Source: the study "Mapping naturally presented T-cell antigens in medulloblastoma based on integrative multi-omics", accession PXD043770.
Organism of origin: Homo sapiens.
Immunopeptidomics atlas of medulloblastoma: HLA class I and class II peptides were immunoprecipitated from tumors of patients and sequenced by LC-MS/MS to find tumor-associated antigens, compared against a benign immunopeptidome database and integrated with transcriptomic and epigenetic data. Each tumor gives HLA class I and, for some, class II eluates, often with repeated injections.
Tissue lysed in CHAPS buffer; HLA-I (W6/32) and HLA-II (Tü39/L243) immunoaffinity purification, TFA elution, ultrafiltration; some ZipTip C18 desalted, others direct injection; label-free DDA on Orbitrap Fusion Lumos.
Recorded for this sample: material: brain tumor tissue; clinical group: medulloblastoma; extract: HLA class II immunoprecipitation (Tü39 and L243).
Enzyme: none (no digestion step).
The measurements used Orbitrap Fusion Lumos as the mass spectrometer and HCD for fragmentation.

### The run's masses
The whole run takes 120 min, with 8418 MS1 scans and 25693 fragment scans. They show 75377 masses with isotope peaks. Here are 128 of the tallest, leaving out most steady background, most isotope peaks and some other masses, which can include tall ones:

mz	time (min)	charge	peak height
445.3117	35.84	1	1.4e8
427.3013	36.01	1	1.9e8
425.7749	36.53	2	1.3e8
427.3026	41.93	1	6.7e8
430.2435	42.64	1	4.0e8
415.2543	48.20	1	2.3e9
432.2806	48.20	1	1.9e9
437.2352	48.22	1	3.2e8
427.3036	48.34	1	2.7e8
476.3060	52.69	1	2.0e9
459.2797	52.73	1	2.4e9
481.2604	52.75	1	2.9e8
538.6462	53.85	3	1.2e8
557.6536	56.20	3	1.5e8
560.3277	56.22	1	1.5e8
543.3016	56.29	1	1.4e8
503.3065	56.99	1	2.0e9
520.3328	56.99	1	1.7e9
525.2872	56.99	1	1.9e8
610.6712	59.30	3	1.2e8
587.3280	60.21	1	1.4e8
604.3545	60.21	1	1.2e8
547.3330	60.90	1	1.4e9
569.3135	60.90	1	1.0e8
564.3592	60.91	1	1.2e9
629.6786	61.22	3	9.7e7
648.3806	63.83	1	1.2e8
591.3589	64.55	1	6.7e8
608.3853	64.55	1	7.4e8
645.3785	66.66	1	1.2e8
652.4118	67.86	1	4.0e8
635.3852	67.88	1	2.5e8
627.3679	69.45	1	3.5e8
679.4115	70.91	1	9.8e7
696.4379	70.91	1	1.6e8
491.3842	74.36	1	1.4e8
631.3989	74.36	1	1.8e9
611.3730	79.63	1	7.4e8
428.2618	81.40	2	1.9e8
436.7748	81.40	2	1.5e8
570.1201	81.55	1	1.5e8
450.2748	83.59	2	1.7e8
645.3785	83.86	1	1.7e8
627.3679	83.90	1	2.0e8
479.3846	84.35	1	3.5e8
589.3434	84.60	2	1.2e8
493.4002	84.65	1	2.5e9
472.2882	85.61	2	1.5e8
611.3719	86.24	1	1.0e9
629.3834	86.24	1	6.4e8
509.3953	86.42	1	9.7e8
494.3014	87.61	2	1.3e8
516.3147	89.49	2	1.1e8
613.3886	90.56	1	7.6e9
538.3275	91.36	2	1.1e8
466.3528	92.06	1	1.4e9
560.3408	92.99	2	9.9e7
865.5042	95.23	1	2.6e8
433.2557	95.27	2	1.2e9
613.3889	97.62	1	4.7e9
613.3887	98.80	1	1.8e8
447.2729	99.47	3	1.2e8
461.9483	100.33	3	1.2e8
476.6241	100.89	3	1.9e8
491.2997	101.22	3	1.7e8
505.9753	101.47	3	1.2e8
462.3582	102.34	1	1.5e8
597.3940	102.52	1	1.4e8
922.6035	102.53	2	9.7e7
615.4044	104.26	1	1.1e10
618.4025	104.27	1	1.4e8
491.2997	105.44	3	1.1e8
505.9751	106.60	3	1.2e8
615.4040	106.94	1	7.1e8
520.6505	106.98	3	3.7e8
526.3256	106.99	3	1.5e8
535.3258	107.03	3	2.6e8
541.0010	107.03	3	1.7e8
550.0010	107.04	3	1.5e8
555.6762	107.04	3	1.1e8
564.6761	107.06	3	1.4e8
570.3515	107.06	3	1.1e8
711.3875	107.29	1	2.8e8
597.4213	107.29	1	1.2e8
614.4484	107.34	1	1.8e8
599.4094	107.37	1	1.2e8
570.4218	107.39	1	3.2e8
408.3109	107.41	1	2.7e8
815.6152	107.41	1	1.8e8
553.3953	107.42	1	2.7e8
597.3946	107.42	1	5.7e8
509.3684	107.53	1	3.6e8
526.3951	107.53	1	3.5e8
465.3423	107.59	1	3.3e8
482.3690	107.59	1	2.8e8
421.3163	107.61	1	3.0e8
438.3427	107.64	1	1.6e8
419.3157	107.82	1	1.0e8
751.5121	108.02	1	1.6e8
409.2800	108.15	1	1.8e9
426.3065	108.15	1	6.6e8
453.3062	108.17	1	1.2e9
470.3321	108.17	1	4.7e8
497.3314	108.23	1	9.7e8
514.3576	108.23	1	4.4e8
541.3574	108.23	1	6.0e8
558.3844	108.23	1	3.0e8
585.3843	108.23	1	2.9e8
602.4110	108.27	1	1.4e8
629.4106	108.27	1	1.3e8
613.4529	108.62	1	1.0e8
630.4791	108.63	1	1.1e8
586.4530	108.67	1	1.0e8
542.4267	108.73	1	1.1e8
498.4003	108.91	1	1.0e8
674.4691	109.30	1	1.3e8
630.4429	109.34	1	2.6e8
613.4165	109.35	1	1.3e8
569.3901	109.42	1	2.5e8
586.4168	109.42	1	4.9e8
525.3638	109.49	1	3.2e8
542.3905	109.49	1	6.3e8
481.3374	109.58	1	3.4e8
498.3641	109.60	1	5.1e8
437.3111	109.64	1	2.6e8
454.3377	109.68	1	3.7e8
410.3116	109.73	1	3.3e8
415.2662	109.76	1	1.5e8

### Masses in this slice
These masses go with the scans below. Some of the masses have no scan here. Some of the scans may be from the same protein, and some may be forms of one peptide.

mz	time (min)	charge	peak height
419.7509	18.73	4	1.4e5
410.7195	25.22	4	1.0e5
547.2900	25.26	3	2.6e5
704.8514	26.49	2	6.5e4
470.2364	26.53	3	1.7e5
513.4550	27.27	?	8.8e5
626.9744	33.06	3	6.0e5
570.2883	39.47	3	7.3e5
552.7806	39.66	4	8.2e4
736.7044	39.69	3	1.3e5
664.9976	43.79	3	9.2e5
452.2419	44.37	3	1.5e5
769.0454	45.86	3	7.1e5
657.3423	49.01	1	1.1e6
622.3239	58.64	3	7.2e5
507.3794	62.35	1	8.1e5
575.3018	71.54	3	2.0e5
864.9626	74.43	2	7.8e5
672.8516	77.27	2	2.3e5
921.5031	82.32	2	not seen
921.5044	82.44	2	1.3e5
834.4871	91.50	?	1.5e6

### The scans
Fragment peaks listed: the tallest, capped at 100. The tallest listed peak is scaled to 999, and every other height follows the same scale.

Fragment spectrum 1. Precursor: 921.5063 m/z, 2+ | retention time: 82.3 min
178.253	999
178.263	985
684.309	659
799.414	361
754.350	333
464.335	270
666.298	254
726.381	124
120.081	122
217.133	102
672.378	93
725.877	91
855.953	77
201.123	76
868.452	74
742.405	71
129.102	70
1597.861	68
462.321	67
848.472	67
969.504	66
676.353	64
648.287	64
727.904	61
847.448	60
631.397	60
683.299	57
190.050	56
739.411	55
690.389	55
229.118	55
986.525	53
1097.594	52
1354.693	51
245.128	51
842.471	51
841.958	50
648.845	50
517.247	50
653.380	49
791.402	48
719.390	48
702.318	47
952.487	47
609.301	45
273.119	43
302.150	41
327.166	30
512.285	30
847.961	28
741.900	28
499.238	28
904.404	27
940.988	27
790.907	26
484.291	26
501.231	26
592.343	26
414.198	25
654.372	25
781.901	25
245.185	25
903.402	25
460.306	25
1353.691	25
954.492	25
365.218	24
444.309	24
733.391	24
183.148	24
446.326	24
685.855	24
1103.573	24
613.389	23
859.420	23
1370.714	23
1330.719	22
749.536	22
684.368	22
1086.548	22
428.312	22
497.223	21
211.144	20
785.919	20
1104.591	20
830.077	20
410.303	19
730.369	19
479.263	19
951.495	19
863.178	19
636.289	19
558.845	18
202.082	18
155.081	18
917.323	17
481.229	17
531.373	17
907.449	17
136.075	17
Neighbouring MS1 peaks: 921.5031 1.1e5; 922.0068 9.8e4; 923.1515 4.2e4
Fragment assignments: y2 (245.185), y12 (1330.719), y15 (1597.861), y16 2+ (847.961), b2 (245.128), b3 (302.150), b5 (512.285), b7 (739.411), b8 (868.452), b9 (969.504), b10 (1097.594), b14 2+ (741.900), b15 2+ (799.414), b16 2+ (855.953), y9-NH3 2+ (479.263), b6-NH3 (609.301), b9-H2O (951.495), b13-H2O 2+ (676.353), b14-NH3 2+ (733.391), b15-NH3 2+ (790.907), b16-NH3 2+ (847.448), a2 (217.133), a5 (484.291), int(SNA) (273.119), int(PGPL) (365.218), int(NALD) (414.198), int(PGPLNI) (592.343), imm(F) (120.081), b15-NH3 2+ 13C (791.402)
Proposed peptides:
  FPGPLNIETKSNALDII, probability 99%
Source protein: Complement C1s subcomponent (C1S, P09871)

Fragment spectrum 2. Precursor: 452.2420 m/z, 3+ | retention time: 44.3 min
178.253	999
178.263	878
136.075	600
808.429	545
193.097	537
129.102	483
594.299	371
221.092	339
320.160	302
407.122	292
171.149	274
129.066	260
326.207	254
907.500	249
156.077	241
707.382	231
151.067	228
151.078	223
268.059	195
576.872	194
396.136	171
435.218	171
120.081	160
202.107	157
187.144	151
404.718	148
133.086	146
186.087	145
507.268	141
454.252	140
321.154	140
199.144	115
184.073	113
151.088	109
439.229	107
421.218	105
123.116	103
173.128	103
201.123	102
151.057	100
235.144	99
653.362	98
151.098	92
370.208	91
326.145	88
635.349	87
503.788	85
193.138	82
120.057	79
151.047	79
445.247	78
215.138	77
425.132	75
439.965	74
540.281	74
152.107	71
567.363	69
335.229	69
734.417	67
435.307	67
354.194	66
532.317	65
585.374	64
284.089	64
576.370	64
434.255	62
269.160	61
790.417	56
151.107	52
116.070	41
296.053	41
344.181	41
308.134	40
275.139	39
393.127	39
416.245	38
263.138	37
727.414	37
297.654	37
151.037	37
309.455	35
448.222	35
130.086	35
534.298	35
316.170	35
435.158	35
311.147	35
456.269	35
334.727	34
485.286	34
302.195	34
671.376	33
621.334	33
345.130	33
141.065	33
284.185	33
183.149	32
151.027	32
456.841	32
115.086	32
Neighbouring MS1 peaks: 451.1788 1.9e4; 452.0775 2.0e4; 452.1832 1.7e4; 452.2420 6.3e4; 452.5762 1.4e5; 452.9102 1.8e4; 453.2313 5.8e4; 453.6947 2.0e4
Fragment assignments: y1 (156.077), y2 (269.160), y3 (370.208), y4 (507.268), y5 (594.299), y5 2+ (297.654), y6 (707.382), y6 2+ (354.194), y7 (808.429), y7 2+ (404.718), y8 (907.500), y8 2+ (454.252), y9 2+ (503.788), b2 (129.066), b3 (186.087), b5 (448.222), y7-H2O (790.417), y8-H2O 2+ (445.247), int(SHT-H2O) (308.134), int(GYV) (320.160), int(SHT) (326.145), int(TISH) (439.229), imm(Y) (136.075)
Proposed peptides:
  GAGYVVTISHTIH, probability 99%
Source protein: VWFA and cache domain-containing protein 1 (CACHD1, Q5VU97)

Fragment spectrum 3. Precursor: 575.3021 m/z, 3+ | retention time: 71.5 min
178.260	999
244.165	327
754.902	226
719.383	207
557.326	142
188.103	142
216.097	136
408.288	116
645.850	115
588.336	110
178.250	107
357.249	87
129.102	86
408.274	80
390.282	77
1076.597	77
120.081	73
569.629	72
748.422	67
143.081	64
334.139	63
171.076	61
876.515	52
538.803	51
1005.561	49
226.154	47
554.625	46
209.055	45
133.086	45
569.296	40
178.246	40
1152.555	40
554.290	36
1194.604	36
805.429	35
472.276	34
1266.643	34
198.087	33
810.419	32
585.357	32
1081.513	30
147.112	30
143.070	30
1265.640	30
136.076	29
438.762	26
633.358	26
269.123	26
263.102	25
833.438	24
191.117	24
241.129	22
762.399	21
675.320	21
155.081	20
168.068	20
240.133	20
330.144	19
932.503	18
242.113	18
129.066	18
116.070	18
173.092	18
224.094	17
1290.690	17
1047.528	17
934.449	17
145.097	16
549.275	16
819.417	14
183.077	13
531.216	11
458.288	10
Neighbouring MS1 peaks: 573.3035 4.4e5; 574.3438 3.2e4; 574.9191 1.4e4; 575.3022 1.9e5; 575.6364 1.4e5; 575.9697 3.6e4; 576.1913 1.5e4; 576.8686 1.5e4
Fragment assignments: y1 (147.112), y2 (244.165), y3 (357.249), y4 (472.276), y5 (585.357), y6 (748.422), y7 (876.515), y7 2+ (438.762), y8 (1005.561), y9 (1076.597), y9 2+ (538.803), y10 2+ (588.336), y11 (1290.690), y11 2+ (645.850), y12 2+ (719.383), y13 2+ (754.902), y14 2+ (805.429), b2 (216.097), y1-H2O (129.102), y2-H2O (226.154), b2-H2O (198.087), b3-H2O (269.123), b5-H2O (531.216), b12-H2O 2+ (675.320), a2 (188.103), precursor-H2O 3+ (569.296), precursor-NH3 3+ (569.629), int(TA-CO) (145.097), int(TA-H2O) (155.081), int(TA) (173.092), int(FD) (263.102), int(AFD) (334.139), imm(F) (120.081), imm(Y) (136.076)
Proposed peptides:
  NTAFDVAEKYLDIPK, probability 99%
Source protein: Alpha-actinin-1 (ACTN1, P12814)

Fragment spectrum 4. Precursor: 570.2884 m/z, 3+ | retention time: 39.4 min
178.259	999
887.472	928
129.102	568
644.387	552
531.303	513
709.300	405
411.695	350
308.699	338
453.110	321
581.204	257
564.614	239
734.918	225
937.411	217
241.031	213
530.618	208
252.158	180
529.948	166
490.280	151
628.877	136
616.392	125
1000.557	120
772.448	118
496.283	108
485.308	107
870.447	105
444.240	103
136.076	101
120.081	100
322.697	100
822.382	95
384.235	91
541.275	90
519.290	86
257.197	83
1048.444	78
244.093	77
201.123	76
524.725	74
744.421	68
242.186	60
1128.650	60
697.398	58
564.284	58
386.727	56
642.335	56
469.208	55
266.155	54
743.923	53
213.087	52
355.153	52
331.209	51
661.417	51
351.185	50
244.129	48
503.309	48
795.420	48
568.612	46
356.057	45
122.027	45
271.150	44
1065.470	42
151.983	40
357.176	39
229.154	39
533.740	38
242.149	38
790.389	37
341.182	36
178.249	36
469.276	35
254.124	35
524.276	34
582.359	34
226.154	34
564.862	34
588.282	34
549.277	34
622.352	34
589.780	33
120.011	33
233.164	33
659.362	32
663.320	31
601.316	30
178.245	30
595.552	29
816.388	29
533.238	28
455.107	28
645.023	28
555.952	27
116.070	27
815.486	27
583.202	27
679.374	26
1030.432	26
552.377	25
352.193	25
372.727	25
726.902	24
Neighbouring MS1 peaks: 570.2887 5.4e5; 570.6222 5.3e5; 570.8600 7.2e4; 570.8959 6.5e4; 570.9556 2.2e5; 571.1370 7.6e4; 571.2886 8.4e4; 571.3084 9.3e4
Fragment assignments: y7 (822.382), y8 (937.411), y9 (1065.470), b6 (644.387), b6 2+ (322.697), b7 (772.448), b7 2+ (386.727), b8 (887.472), b8 2+ (444.240), y9-NH3 (1048.444), b8-NH3 (870.447), a6 (616.392), precursor-H2O 3+ (564.284), precursor-NH3 3+ (564.614), imm(F) (120.081)
Proposed peptides:
  KRKSGSQDFPQCNTI, probability 50%
  anything else, probability 50%
Source protein: Protein ITPRID2 (ITPRID2, P28290), if the peptide is right

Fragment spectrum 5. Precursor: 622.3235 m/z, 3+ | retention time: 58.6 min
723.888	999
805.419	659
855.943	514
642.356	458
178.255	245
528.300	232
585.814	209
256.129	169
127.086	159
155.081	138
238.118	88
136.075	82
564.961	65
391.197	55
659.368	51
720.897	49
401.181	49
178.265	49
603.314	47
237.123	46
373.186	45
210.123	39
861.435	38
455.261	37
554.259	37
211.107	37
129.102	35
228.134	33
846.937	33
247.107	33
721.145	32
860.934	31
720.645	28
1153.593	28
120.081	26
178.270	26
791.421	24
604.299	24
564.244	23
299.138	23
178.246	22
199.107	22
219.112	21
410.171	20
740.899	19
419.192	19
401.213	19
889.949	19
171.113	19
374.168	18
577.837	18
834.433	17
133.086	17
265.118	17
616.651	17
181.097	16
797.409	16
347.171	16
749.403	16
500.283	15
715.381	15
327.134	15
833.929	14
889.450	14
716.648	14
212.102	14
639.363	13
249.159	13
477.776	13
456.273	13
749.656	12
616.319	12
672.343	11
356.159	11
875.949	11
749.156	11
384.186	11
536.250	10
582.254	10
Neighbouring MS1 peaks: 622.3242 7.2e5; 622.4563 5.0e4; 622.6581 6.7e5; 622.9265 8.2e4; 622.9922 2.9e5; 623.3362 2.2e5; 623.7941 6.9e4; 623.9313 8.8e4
Fragment assignments: y3 (401.213), y4 (500.283), y8 2+ (477.776), y9 2+ (528.300), y10 2+ (585.814), y11 2+ (642.356), y12 2+ (723.888), y13 2+ (805.419), y14 2+ (855.943), y15 3+ (603.314), b2 (155.081), b3 (256.129), b4 (419.192), b5 (582.254), y3-NH3 (384.186), y5-NH3 (639.363), y10-NH3 (1153.593), y14-H2O 2+ (846.937), b3-H2O (238.118), b4-H2O (401.181), b5-H2O (564.244), a2 (127.086), a3 (228.134), a4 (391.197), a5 (554.259), precursor-H2O 3+ (616.319), precursor-NH3 3+ (616.651), int(PT-CO) (171.113), int(PT-H2O) (181.097), int(PT) (199.107), int(TY-CO) (237.123), int(TY-H2O) (247.107), int(TY) (265.118), int(YY-CO) (299.138), int(YY) (327.134), imm(Y) (136.075)
Proposed peptides:
  GPTYYIDTNALRVPRE, probability 99%
Source protein: Actin-like protein 6A (ACTL6A, O96019)

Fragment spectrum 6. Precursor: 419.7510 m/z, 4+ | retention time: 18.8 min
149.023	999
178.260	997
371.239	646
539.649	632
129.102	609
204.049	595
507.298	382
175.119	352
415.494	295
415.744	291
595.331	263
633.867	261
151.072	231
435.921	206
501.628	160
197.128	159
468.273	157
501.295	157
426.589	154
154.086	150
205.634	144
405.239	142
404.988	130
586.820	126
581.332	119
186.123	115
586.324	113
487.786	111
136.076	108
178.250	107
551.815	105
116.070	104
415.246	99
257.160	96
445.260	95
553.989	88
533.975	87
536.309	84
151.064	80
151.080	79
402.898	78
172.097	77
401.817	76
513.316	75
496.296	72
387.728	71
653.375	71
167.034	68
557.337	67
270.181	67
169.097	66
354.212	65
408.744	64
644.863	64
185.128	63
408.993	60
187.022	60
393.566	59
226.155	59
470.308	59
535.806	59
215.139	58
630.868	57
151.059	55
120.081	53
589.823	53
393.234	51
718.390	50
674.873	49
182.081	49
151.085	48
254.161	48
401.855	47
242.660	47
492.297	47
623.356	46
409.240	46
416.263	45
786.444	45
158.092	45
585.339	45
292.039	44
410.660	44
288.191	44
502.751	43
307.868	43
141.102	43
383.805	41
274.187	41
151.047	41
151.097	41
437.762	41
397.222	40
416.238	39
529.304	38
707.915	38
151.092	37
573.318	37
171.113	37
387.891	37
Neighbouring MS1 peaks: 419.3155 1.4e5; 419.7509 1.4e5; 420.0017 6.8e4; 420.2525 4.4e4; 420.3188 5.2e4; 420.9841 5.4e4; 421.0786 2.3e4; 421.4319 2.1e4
Fragment assignments: y1 (175.119), y2 (274.187), y3 (371.239), y3 2+ (186.123), y4 (470.308), y5 (557.337), y7 (786.444), y9 2+ (535.806), y10 2+ (585.339), y11 2+ (633.867), y13 3+ (507.298), b2 (254.161), b3 2+ (205.634), b8 2+ (496.296), b10 3+ (402.898), b11 2+ (653.375), b11 3+ (435.921), b12 3+ (468.273), b13 3+ (501.295), y1-NH3 (158.092), y2-NH3 (257.160), y3-NH3 (354.212), b3-NH3 (393.234), b8-NH3 2+ (487.786), b9-NH3 2+ (551.815), b10-NH3 2+ (595.331), b11-NH3 2+ (644.863), precursor-H2O 4+ (415.246), precursor-NH3 4+ (415.494), precursor-NH3 4+ 13C (415.744), b13 3+ 13C (501.628)
Proposed peptides:
  RPRPVQRTQSVPVR, probability 99%
Source protein: RAS protein activator like-3 (RASAL3, Q86YV0)

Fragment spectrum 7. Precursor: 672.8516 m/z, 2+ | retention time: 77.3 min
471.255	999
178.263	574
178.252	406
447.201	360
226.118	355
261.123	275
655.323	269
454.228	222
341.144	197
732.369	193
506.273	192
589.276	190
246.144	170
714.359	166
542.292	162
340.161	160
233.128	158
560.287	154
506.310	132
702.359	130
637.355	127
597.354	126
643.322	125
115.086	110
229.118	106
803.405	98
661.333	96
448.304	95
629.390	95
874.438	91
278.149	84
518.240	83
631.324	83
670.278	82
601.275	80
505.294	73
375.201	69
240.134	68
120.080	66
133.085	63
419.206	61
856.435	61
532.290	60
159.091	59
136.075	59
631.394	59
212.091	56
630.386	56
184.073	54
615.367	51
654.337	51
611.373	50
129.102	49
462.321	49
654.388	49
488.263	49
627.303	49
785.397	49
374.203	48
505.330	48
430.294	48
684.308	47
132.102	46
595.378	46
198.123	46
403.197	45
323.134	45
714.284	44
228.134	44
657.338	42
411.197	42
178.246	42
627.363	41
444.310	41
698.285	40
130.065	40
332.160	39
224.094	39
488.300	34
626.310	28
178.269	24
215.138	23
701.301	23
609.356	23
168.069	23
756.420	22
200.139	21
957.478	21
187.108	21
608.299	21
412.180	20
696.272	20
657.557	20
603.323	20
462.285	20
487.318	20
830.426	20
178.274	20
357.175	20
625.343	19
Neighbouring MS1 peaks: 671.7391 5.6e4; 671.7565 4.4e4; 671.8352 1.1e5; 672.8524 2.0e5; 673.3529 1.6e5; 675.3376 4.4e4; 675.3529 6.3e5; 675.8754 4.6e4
Fragment assignments: y1 (132.102), y2 (246.144), y3 (374.203), y4 (471.255), y5 (542.292), y7 (756.420), b3 (240.134), b4 (403.197), b5 (589.276), b6 (702.359), b7 (803.405), b8 (874.438), y2-H2O (228.134), y2-NH3 (229.118), y3-NH3 (357.175), y4-NH3 (454.228), y6-NH3 (626.310), b7-H2O (785.397), b8-H2O (856.435), a2 (115.086), a4 (375.201), int(APY) (332.160), int(PQN) (340.161), int(APQN) (411.197), int(PYW) (447.201), int(APYW) (518.240), int(PYWI) (560.287), int(PYWIT) (661.333), int(PYWITA) (732.369), imm(Y) (136.075), imm(W) (159.091)
Proposed peptides:
  AAPYWITAPQNL, probability 99%
Source protein: Neuronal cell adhesion molecule (NRCAM, Q92823)

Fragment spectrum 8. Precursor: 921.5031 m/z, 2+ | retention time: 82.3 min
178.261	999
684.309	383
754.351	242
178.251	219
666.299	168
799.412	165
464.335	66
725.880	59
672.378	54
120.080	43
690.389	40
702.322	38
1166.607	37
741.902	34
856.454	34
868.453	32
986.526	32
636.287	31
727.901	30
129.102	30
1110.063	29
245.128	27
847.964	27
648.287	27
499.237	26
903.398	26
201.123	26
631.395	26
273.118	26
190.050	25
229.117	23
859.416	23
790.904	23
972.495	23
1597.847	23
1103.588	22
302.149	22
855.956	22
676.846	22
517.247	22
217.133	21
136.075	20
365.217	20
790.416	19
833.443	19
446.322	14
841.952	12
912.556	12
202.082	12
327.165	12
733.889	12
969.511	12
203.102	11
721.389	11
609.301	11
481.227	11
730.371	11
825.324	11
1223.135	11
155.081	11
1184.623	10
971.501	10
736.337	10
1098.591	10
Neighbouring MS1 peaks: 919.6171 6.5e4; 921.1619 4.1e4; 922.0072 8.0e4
The same precursor as scan 1 and at about the same time. Shared peaks include that scan's b2, b3, b8, b9, b14 2+, b15 2+, b16 2+ and y16 2+.
Fragment assignments: y10 (1103.588), y16 2+ (847.964), b2 (245.128), b3 (302.149), b8 (868.453), b9 (969.511), b11 (1184.623), b14 2+ (741.902), b15 (1597.847), b15 2+ (799.412), b16 2+ (855.956), b6-NH3 (609.301), b7-H2O (721.389), b11-H2O (1166.607), b13-NH3 2+ (676.846), b15-H2O 2+ (790.416), b15-NH3 2+ (790.904), a2 (217.133), imm(F) (120.080), b16 2+ 13C (856.454)
Proposed peptides:
  FPGPLNIETKSNALDII, probability 99%
Source protein: Complement C1s subcomponent (C1S, P09871)

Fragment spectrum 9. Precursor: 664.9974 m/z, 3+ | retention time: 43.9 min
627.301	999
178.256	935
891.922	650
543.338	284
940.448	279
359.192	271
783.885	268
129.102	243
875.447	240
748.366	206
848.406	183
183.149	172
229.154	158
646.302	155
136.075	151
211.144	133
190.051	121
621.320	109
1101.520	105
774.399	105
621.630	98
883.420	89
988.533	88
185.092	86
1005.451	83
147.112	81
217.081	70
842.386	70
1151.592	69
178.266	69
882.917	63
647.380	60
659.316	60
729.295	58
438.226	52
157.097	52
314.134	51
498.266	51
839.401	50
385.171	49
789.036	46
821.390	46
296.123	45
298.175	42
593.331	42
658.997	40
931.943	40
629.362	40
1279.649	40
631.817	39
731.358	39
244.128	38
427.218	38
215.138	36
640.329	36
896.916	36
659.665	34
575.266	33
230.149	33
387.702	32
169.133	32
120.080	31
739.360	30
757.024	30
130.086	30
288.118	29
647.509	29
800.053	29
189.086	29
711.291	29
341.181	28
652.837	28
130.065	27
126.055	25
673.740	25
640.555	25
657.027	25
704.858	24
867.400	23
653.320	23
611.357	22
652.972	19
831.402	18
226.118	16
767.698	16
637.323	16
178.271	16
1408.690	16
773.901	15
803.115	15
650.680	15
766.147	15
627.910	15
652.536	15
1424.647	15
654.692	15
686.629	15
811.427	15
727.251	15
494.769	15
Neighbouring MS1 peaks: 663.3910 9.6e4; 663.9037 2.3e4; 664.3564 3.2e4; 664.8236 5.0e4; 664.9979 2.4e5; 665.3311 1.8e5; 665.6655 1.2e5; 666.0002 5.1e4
Fragment assignments: y1 (147.112), y3 (359.192), y5 (575.266), y6 (646.302), y7 (774.399), y7 2+ (387.702), y8 (875.447), y8 2+ (438.226), y9 (988.533), y9 2+ (494.769), y10 (1151.592), y11 (1279.649), y11 2+ (640.329), y12 (1408.690), y13 2+ (748.366), y14 2+ (783.885), y15 2+ (848.406), y16 2+ (891.922), y17 2+ (940.448), y17 3+ (627.301), b2 (211.144), b3 (298.175), b4 (427.218), b8 (842.386), b9 (1005.451), y1-H2O (129.102), y1-NH3 (130.086), y2-H2O (244.128), y3-H2O (341.181), y11-NH3 2+ (631.817), y13-H2O 2+ (739.360), y15-H2O 2+ (839.401), y16-H2O 2+ (882.917), y17-NH3 2+ (931.943), a2 (183.149), precursor-H2O 3+ (658.997), precursor-NH3 3+ (659.316), int(PS-CO) (157.097), int(PS) (185.092), int(SE-CO) (189.086), int(LT) (215.138), int(SE) (217.081), int(TK) (230.149), int(SEA) (288.118), int(PSE-H2O) (296.123), int(PSE) (314.134), int(PSEA) (385.171), imm(Y) (136.075), y16-H2O 2+ 13C (883.420)
Proposed peptides:
  LPSEASEQYLTKASEPDK, probability 99%
Source protein: Neuronal cell adhesion molecule (NRCAM, Q92823)

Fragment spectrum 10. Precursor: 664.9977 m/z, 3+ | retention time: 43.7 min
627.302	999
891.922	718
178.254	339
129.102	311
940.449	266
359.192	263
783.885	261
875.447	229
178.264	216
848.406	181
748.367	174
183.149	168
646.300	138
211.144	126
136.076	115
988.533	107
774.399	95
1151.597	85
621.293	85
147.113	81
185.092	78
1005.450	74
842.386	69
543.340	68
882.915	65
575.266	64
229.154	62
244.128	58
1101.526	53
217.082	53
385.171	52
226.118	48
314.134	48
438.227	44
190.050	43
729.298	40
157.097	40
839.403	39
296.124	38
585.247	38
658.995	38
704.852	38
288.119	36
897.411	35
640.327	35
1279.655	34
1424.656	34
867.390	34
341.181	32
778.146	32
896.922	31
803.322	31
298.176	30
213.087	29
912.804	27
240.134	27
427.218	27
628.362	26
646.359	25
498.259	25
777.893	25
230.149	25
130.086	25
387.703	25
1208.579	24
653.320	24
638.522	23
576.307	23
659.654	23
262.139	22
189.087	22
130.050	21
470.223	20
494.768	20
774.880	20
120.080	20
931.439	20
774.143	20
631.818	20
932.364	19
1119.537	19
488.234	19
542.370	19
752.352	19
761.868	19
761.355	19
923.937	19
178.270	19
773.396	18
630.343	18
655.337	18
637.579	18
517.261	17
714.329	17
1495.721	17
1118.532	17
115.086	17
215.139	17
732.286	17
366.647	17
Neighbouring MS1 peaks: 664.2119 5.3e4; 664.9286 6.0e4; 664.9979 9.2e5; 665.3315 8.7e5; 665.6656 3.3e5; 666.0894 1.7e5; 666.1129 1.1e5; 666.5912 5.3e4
The same precursor as scan 9 and at about the same time. Shared peaks include scan 9's y11, y11 2+, y13 2+, y14 2+, y15 2+, y16 2+, y17 2+ and y17 3+.
Fragment assignments: y1 (147.113), y2 (262.139), y3 (359.192), y4 (488.234), y5 (575.266), y6 (646.300), y7 (774.399), y7 2+ (387.703), y8 (875.447), y8 2+ (438.227), y9 (988.533), y9 2+ (494.768), y10 (1151.597), y11 (1279.655), y11 2+ (640.327), y12 2+ (704.852), y13 (1495.721), y13 2+ (748.367), y14 2+ (783.885), y15 2+ (848.406), y16 2+ (891.922), y17 2+ (940.449), y17 3+ (627.302), b2 (211.144), b3 (298.176), b4 (427.218), b5 (498.259), b7 (714.329), b8 (842.386), b9 (1005.450), b10 (1118.532), b17 2+ (923.937), y1-H2O (129.102), y1-NH3 (130.086), y2-H2O (244.128), y3-H2O (341.181), y4-H2O (470.223), y11-NH3 2+ (631.818), y14-H2O 2+ (774.880), y15-H2O 2+ (839.403), y16-H2O 2+ (882.915), y17-H2O 2+ (931.439), a2 (183.149), precursor-H2O 3+ (658.995), int(PS-CO) (157.097), int(PS) (185.092), int(SE-CO) (189.087), int(PD) (213.087), int(LT) (215.139), int(SE) (217.082), int(TK) (230.149), int(SEA) (288.119), int(PSE-H2O) (296.124), int(PSE) (314.134), int(PSEA) (385.171), imm(Y) (136.076), b10 13C (1119.537)
Proposed peptides:
  LPSEASEQYLTKASEPDK, probability 99%
Source protein: Neuronal cell adhesion molecule (NRCAM, Q92823)

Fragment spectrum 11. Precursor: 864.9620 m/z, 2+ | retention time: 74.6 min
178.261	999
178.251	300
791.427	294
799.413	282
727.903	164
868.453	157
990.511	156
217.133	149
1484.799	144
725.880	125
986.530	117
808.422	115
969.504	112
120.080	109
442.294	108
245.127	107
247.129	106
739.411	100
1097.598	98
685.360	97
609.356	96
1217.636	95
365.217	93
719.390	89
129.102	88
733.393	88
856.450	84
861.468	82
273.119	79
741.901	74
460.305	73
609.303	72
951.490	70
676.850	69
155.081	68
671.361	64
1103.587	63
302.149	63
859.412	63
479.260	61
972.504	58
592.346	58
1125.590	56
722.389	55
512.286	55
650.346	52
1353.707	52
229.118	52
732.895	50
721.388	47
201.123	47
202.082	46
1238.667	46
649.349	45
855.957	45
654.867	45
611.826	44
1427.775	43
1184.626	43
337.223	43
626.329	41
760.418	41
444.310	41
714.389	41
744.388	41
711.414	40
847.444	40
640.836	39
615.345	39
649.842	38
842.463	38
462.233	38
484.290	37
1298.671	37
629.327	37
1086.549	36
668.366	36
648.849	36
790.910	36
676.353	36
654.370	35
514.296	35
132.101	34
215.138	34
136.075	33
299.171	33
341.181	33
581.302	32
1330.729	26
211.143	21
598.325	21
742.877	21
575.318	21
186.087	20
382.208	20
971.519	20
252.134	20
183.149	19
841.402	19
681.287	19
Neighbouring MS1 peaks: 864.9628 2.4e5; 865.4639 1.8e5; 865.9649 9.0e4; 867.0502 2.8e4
Against scan 8, the neutral mass is about 113.08 Da lighter. Shared peaks include scan 8's b2, b3, b8, b9, b11, b14 2+ and b15 2+. Moved by the same mass, divided by the ion's charge: that scan's y10 to 990.511 (y9 here), y16 2+ to 791.427 (y15 2+ here).
Fragment assignments: y1 (132.101), y2 (247.129), y7 (760.418), y8 (861.468), y9 (990.511), y10 (1103.587), y11 (1217.636), y12 (1330.729), y13 (1427.775), y13 2+ (714.389), y14 (1484.799), y15 2+ (791.427), b2 (245.127), b3 (302.149), b5 (512.286), b6 (626.329), b7 (739.411), b8 (868.453), b9 (969.504), b10 (1097.598), b11 (1184.626), b12 (1298.671), b12 2+ (649.842), b13 2+ (685.360), b14 2+ (741.901), b15 2+ (799.413), y2-H2O (229.118), y9-H2O (972.504), b6-NH3 (609.303), b7-NH3 (722.389), b9-H2O (951.490), b12-H2O 2+ (640.836), b13-H2O 2+ (676.353), b13-NH3 2+ (676.850), b14-H2O 2+ (732.895), b14-NH3 2+ (733.393), a2 (217.133), a5 (484.290), a7 (711.414), precursor-H2O 2+ (855.957), precursor-NH3 2+ (856.450), int(PG) (155.081), int(PL-CO) (183.149), int(NA) (186.087), int(SN) (202.082), int(PL) (211.143), int(PGP) (252.134), int(SNA) (273.119), int(NAL) (299.171), int(PGPL) (365.217), int(GPLN) (382.208), int(PGPLN) (479.260), int(PGPLNI) (592.346), imm(F) (120.080), b12 2+ 13C (650.346)
Proposed peptides:
  FPGPLNIETKSNALDI, probability 99%
Source protein: Complement C1s subcomponent (C1S, P09871)

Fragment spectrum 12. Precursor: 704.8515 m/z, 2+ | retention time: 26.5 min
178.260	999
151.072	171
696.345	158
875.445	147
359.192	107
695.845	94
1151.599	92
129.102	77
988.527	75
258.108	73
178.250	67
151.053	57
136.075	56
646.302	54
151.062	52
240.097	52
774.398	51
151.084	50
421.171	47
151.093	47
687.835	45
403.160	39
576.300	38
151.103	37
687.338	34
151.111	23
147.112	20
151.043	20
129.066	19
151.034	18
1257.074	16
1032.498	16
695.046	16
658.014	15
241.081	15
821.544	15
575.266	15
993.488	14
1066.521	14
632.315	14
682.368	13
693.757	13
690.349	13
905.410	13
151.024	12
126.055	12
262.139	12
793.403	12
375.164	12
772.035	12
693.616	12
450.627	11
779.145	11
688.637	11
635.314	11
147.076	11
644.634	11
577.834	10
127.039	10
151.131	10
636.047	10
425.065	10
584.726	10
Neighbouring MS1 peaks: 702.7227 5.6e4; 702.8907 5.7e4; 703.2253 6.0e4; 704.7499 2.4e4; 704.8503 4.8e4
Against scan 9, this peptide measures about 584.28 Da lighter. Shared peaks include that scan's y1, y3, y5, y6, y7, y8, y9 and y10. Moved by the same mass: scan 9's b8 to 258.108 (b2 here), b9 to 421.171 (b3 here).
Fragment assignments: y1 (147.112), y2 (262.139), y3 (359.192), y5 (575.266), y6 (646.302), y7 (774.398), y8 (875.445), y9 (988.527), y10 (1151.599), y10 2+ (576.300), b2 (258.108), b3 (421.171), y1-H2O (129.102), b2-H2O (240.097), b2-NH3 (241.081), b3-H2O (403.160), b9-H2O (1032.498), precursor-H2O 2+ (695.845), imm(Y) (136.075), precursor-H2O 2+ 13C (696.345)
Proposed peptides:
  EQYLTKASEPDK, probability 99%
Source protein: Neuronal cell adhesion molecule (NRCAM, Q92823)

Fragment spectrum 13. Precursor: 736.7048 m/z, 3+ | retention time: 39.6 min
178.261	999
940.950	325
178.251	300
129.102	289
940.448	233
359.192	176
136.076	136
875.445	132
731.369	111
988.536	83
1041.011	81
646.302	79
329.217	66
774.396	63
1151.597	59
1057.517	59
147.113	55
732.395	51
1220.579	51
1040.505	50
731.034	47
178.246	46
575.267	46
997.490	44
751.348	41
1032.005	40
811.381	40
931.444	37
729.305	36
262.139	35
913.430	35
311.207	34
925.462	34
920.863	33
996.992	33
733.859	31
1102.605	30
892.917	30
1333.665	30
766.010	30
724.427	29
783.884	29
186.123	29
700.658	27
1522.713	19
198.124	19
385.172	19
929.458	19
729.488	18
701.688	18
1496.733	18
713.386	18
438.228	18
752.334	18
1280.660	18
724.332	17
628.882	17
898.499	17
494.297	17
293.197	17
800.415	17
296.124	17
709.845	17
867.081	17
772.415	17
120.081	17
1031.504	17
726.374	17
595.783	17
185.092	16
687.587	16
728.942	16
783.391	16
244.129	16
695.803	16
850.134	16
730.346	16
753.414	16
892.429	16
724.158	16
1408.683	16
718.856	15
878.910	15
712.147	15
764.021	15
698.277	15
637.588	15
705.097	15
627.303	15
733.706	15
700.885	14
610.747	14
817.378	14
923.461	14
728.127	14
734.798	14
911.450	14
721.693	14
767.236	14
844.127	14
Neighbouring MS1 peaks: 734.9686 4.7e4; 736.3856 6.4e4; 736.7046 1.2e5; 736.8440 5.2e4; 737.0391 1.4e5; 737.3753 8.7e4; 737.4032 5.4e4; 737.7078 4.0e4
Relative to scan 10, this peptide measures about 215.12 Da heavier. Shared peaks include scan 10's y7, y8, y8 2+, y9, y10, y14 2+, y17 2+ and y17 3+. Shifted by that mass: that scan's b5 to 713.386 (b7 here), b7 to 929.458 (b9 here), b8 to 1057.517 (b10 here), b9 to 1220.579 (b11 here), b10 to 1333.665 (b12 here).
Fragment assignments: y1 (147.113), y2 (262.139), y3 (359.192), y5 (575.267), y6 (646.302), y7 (774.396), y8 (875.445), y8 2+ (438.228), y9 (988.536), y10 (1151.597), y12 (1408.683), y14 2+ (783.884), y17 2+ (940.448), y17 3+ (627.303), y18 2+ (996.992), y19 2+ (1040.505), b3 (329.217), b7 (713.386), b8 (800.415), b9 (929.458), b10 (1057.517), b11 (1220.579), b12 (1333.665), b17 2+ (925.462), b19 2+ (1031.504), y1-H2O (129.102), y2-H2O (244.129), y17-H2O 2+ (931.444), y19-NH3 2+ (1032.005), b2-H2O (198.124), b3-H2O (311.207), b8-NH3 (783.391), b9-H2O (911.450), a8 (772.415), precursor-NH3 3+ (731.034), int(PSEA) (385.172), imm(Y) (136.076), precursor-NH3 3+ 13C (731.369), y17 2+ 13C (940.950), y18 2+ 13C (997.490), y19 2+ 13C (1041.011)
Proposed peptides:
  KSLPSEASEQYLTKASEPDK, probability 99%
Source protein: Neuronal cell adhesion molecule (NRCAM, Q92823)

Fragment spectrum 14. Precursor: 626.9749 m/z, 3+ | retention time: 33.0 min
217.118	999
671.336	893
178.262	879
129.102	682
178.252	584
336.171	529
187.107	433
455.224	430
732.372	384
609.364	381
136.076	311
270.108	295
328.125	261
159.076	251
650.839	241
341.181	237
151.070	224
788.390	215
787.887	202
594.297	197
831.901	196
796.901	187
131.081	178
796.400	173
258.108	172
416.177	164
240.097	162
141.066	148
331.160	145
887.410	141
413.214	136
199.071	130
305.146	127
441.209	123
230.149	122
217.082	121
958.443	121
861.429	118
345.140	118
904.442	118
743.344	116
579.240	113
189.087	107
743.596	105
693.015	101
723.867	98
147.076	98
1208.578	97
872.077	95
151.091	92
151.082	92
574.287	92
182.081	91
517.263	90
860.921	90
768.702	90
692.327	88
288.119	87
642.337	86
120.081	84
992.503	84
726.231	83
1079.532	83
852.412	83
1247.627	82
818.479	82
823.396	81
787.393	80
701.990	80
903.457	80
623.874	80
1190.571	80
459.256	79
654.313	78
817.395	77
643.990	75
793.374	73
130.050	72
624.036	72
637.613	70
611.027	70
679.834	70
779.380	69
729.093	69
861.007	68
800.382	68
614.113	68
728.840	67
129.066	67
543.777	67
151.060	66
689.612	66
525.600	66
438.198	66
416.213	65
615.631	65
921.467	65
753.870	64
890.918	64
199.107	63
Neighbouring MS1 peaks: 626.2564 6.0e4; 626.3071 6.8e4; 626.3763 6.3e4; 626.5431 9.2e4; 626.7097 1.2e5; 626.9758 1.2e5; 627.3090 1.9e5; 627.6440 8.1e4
Fragment assignments: y2 (217.118), y3 (331.160), y4 (459.256), y5 (574.287), y6 (671.336), y6 2+ (336.171), y7 (800.382), y8 (887.410), y9 (958.443), y10 2+ (543.777), y11 2+ (594.297), y12 2+ (650.839), y13 2+ (732.372), y14 2+ (796.400), y15 2+ (860.921), y16 2+ (904.442), b2 (159.076), b3 (288.119), b4 (416.177), b5 (579.240), b6 (692.327), b7 (793.374), b8 (921.467), b9 (992.503), b10 (1079.532), b11 (1208.578), b15 2+ (831.901), y2-H2O (199.107), y6-NH3 (654.313), y14-H2O 2+ (787.393), y14-NH3 2+ (787.887), y15-NH3 2+ (852.412), b2-H2O (141.066), b3-H2O (270.108), b8-H2O (903.457), b11-H2O (1190.571), b15-NH3 2+ (823.396), a2 (131.081), int(SE-CO) (189.087), int(SE-H2O) (199.071), int(SE) (217.082), int(TK) (230.149), int(EQ-H2O) (240.097), int(EQ) (258.108), int(PDK) (341.181), int(SEQ) (345.140), int(KASE) (416.213), int(PDKN) (455.224), imm(Y) (136.076), y14-NH3 2+ 13C (788.390), y14 2+ 13C (796.901), y15 2+ 13C (861.429)
Proposed peptides:
  ASEQYLTKASEPDKNPT, probability 99%
Source protein: Neuronal cell adhesion molecule (NRCAM, Q92823)

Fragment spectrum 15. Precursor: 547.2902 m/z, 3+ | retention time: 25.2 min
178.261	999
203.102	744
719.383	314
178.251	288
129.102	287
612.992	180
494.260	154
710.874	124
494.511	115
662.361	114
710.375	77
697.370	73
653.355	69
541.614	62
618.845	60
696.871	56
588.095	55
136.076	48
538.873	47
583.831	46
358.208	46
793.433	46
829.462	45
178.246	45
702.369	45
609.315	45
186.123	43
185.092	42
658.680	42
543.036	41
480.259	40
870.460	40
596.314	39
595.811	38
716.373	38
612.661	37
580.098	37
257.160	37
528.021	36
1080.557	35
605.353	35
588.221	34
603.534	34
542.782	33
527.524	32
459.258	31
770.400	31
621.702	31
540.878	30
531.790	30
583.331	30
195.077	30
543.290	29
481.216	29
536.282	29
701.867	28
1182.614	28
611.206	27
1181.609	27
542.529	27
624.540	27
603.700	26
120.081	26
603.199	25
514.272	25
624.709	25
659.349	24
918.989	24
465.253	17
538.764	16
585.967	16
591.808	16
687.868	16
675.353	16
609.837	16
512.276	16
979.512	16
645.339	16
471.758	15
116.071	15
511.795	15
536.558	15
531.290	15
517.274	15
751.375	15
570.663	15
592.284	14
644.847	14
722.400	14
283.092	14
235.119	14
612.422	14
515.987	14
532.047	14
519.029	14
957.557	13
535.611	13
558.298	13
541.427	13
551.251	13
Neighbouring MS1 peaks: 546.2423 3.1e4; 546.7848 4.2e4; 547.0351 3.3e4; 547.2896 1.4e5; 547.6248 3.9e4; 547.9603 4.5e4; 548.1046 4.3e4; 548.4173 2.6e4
Fragment assignments: y2 (203.102), y11 (1181.609), b3 (257.160), b4 (358.208), b5 (459.258), b6 (645.339), b7 (716.373), b8 (829.462), b9 (957.557), b11 2+ (583.331), b12 2+ (618.845), b13 2+ (662.361), b14 2+ (719.383), y2-H2O (185.092), b3-H2O 2+ (120.081), b12-H2O 2+ (609.837), b13-H2O 2+ (653.355), b14-H2O 2+ (710.375), b14-NH3 2+ (710.874), precursor-NH3 3+ (541.614), int(KTTW) (517.274), y11 13C (1182.614)
Proposed peptides:
  AGKTTWAIKHAASNPS, probability 99%
Source protein: Heterogeneous nuclear ribonucleoprotein U-like protein 1 (HNRNPUL1, Q9BUJ2)

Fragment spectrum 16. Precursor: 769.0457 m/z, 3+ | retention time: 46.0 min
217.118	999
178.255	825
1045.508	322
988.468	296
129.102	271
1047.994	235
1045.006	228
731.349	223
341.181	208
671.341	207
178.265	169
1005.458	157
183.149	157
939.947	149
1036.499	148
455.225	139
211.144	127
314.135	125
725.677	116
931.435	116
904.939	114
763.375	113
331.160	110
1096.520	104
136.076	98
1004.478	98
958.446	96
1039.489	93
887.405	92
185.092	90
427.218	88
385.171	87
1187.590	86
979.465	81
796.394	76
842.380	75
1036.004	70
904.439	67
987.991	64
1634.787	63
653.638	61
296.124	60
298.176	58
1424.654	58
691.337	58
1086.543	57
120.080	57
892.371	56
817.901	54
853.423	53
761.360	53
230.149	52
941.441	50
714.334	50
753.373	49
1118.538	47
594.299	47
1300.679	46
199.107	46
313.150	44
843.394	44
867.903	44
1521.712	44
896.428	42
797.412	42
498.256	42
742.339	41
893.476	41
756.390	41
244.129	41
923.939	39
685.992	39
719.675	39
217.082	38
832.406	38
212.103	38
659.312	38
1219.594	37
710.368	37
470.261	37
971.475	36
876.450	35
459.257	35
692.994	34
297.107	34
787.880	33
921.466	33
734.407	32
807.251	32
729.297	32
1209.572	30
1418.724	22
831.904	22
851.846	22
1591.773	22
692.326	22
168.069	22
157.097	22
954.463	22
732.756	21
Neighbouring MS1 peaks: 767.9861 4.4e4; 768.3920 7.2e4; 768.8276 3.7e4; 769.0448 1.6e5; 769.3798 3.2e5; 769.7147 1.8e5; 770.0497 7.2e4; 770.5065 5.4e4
Compared with scan 10, the neutral mass is about 312.14 Da heavier. The peaks in common include that scan's b3, b4, b5, b7, b8, b9, b10 and b17 2+. Shifted by that mass: scan 10's y1 to 459.257 (y4 here), y3 to 671.341 (y6 here), y5 to 887.405 (y8 here), y6 to 958.446 (y9 here), y7 to 1086.543 (y10 here).
Fragment assignments: y2 (217.118), y3 (331.160), y4 (459.257), y6 (671.341), y8 (887.405), y9 (958.446), y10 (1086.543), y11 (1187.590), y11 2+ (594.299), y12 (1300.679), y14 2+ (796.394), y16 2+ (904.439), y17 2+ (939.947), y18 2+ (1004.478), y19 2+ (1047.994), y20 2+ (1096.520), y20 3+ (731.349), b2 (211.144), b3 (298.176), b4 (427.218), b5 (498.256), b7 (714.334), b8 (842.380), b9 (1005.458), b10 (1118.538), b11 (1219.594), b13 (1418.724), b14 2+ (753.373), b15 (1634.787), b15 2+ (817.901), b17 2+ (923.939), b18 2+ (987.991), b19 2+ (1045.006), y2-H2O (199.107), y3-H2O (313.150), y3-NH3 (314.135), y14-NH3 2+ (787.880), y17-NH3 2+ (931.435), y19-NH3 2+ (1039.489), b18-NH3 2+ (979.465), b19-H2O 2+ (1036.004), b19-NH3 2+ (1036.499), a2 (183.149), a5 (470.261), precursor-NH3 3+ (763.375), int(PS-CO) (157.097), int(PS) (185.092), int(NP) (212.103), int(SE) (217.082), int(TK) (230.149), int(DK) (244.129), int(PDK) (341.181), int(PSEA) (385.171), int(PDKN) (455.225), imm(Y) (136.076), y16 2+ 13C (904.939), b19 2+ 13C (1045.508)
Proposed peptides:
  LPSEASEQYLTKASEPDKNPT, probability 99%
Source protein: Neuronal cell adhesion molecule (NRCAM, Q92823)

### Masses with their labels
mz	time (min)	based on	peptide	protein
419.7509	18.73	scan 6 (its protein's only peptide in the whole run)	RPRPVQRTQSVPVR	RASAL3 (rests on one peptide)
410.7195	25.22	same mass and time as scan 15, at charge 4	AGKTTWAIKHAASNPS	HNRNPUL1
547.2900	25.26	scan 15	AGKTTWAIKHAASNPS	HNRNPUL1
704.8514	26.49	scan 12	EQYLTKASEPDK	NRCAM
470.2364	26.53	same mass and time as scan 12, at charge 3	EQYLTKASEPDK	NRCAM
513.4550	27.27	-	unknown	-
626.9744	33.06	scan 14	ASEQYLTKASEPDKNPT	NRCAM
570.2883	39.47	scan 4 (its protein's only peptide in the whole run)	KRKSGSQDFPQCNTI (uncertain)	ITPRID2, if the peptide is right (rests on one peptide)
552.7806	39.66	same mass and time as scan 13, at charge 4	KSLPSEASEQYLTKASEPDK	NRCAM
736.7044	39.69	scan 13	KSLPSEASEQYLTKASEPDK	NRCAM
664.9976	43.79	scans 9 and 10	LPSEASEQYLTKASEPDK	NRCAM
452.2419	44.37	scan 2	GAGYVVTISHTIH	CACHD1
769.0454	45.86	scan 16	LPSEASEQYLTKASEPDKNPT	NRCAM
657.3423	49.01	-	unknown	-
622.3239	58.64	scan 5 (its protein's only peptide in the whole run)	GPTYYIDTNALRVPRE	ACTL6A (rests on one peptide)
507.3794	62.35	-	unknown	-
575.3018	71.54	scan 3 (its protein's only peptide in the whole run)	NTAFDVAEKYLDIPK	ACTN1 (rests on one peptide)
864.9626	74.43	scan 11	FPGPLNIETKSNALDI	C1S
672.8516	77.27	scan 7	AAPYWITAPQNL	NRCAM
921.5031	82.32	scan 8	FPGPLNIETKSNALDII	C1S
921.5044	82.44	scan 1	FPGPLNIETKSNALDII	C1S
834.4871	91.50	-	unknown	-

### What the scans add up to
- Scans 1, 8 and 11: 2 peptides of Complement C1s subcomponent (C1S, P09871). These scans cover residues 255-271 of its 688 residues.
- Scans 7, 9, 10, 12, 13, 14 and 16: 6 peptides of Neuronal cell adhesion molecule (NRCAM, Q92823). These scans cover residues 359-370 and 729-751 of its 1304 residues.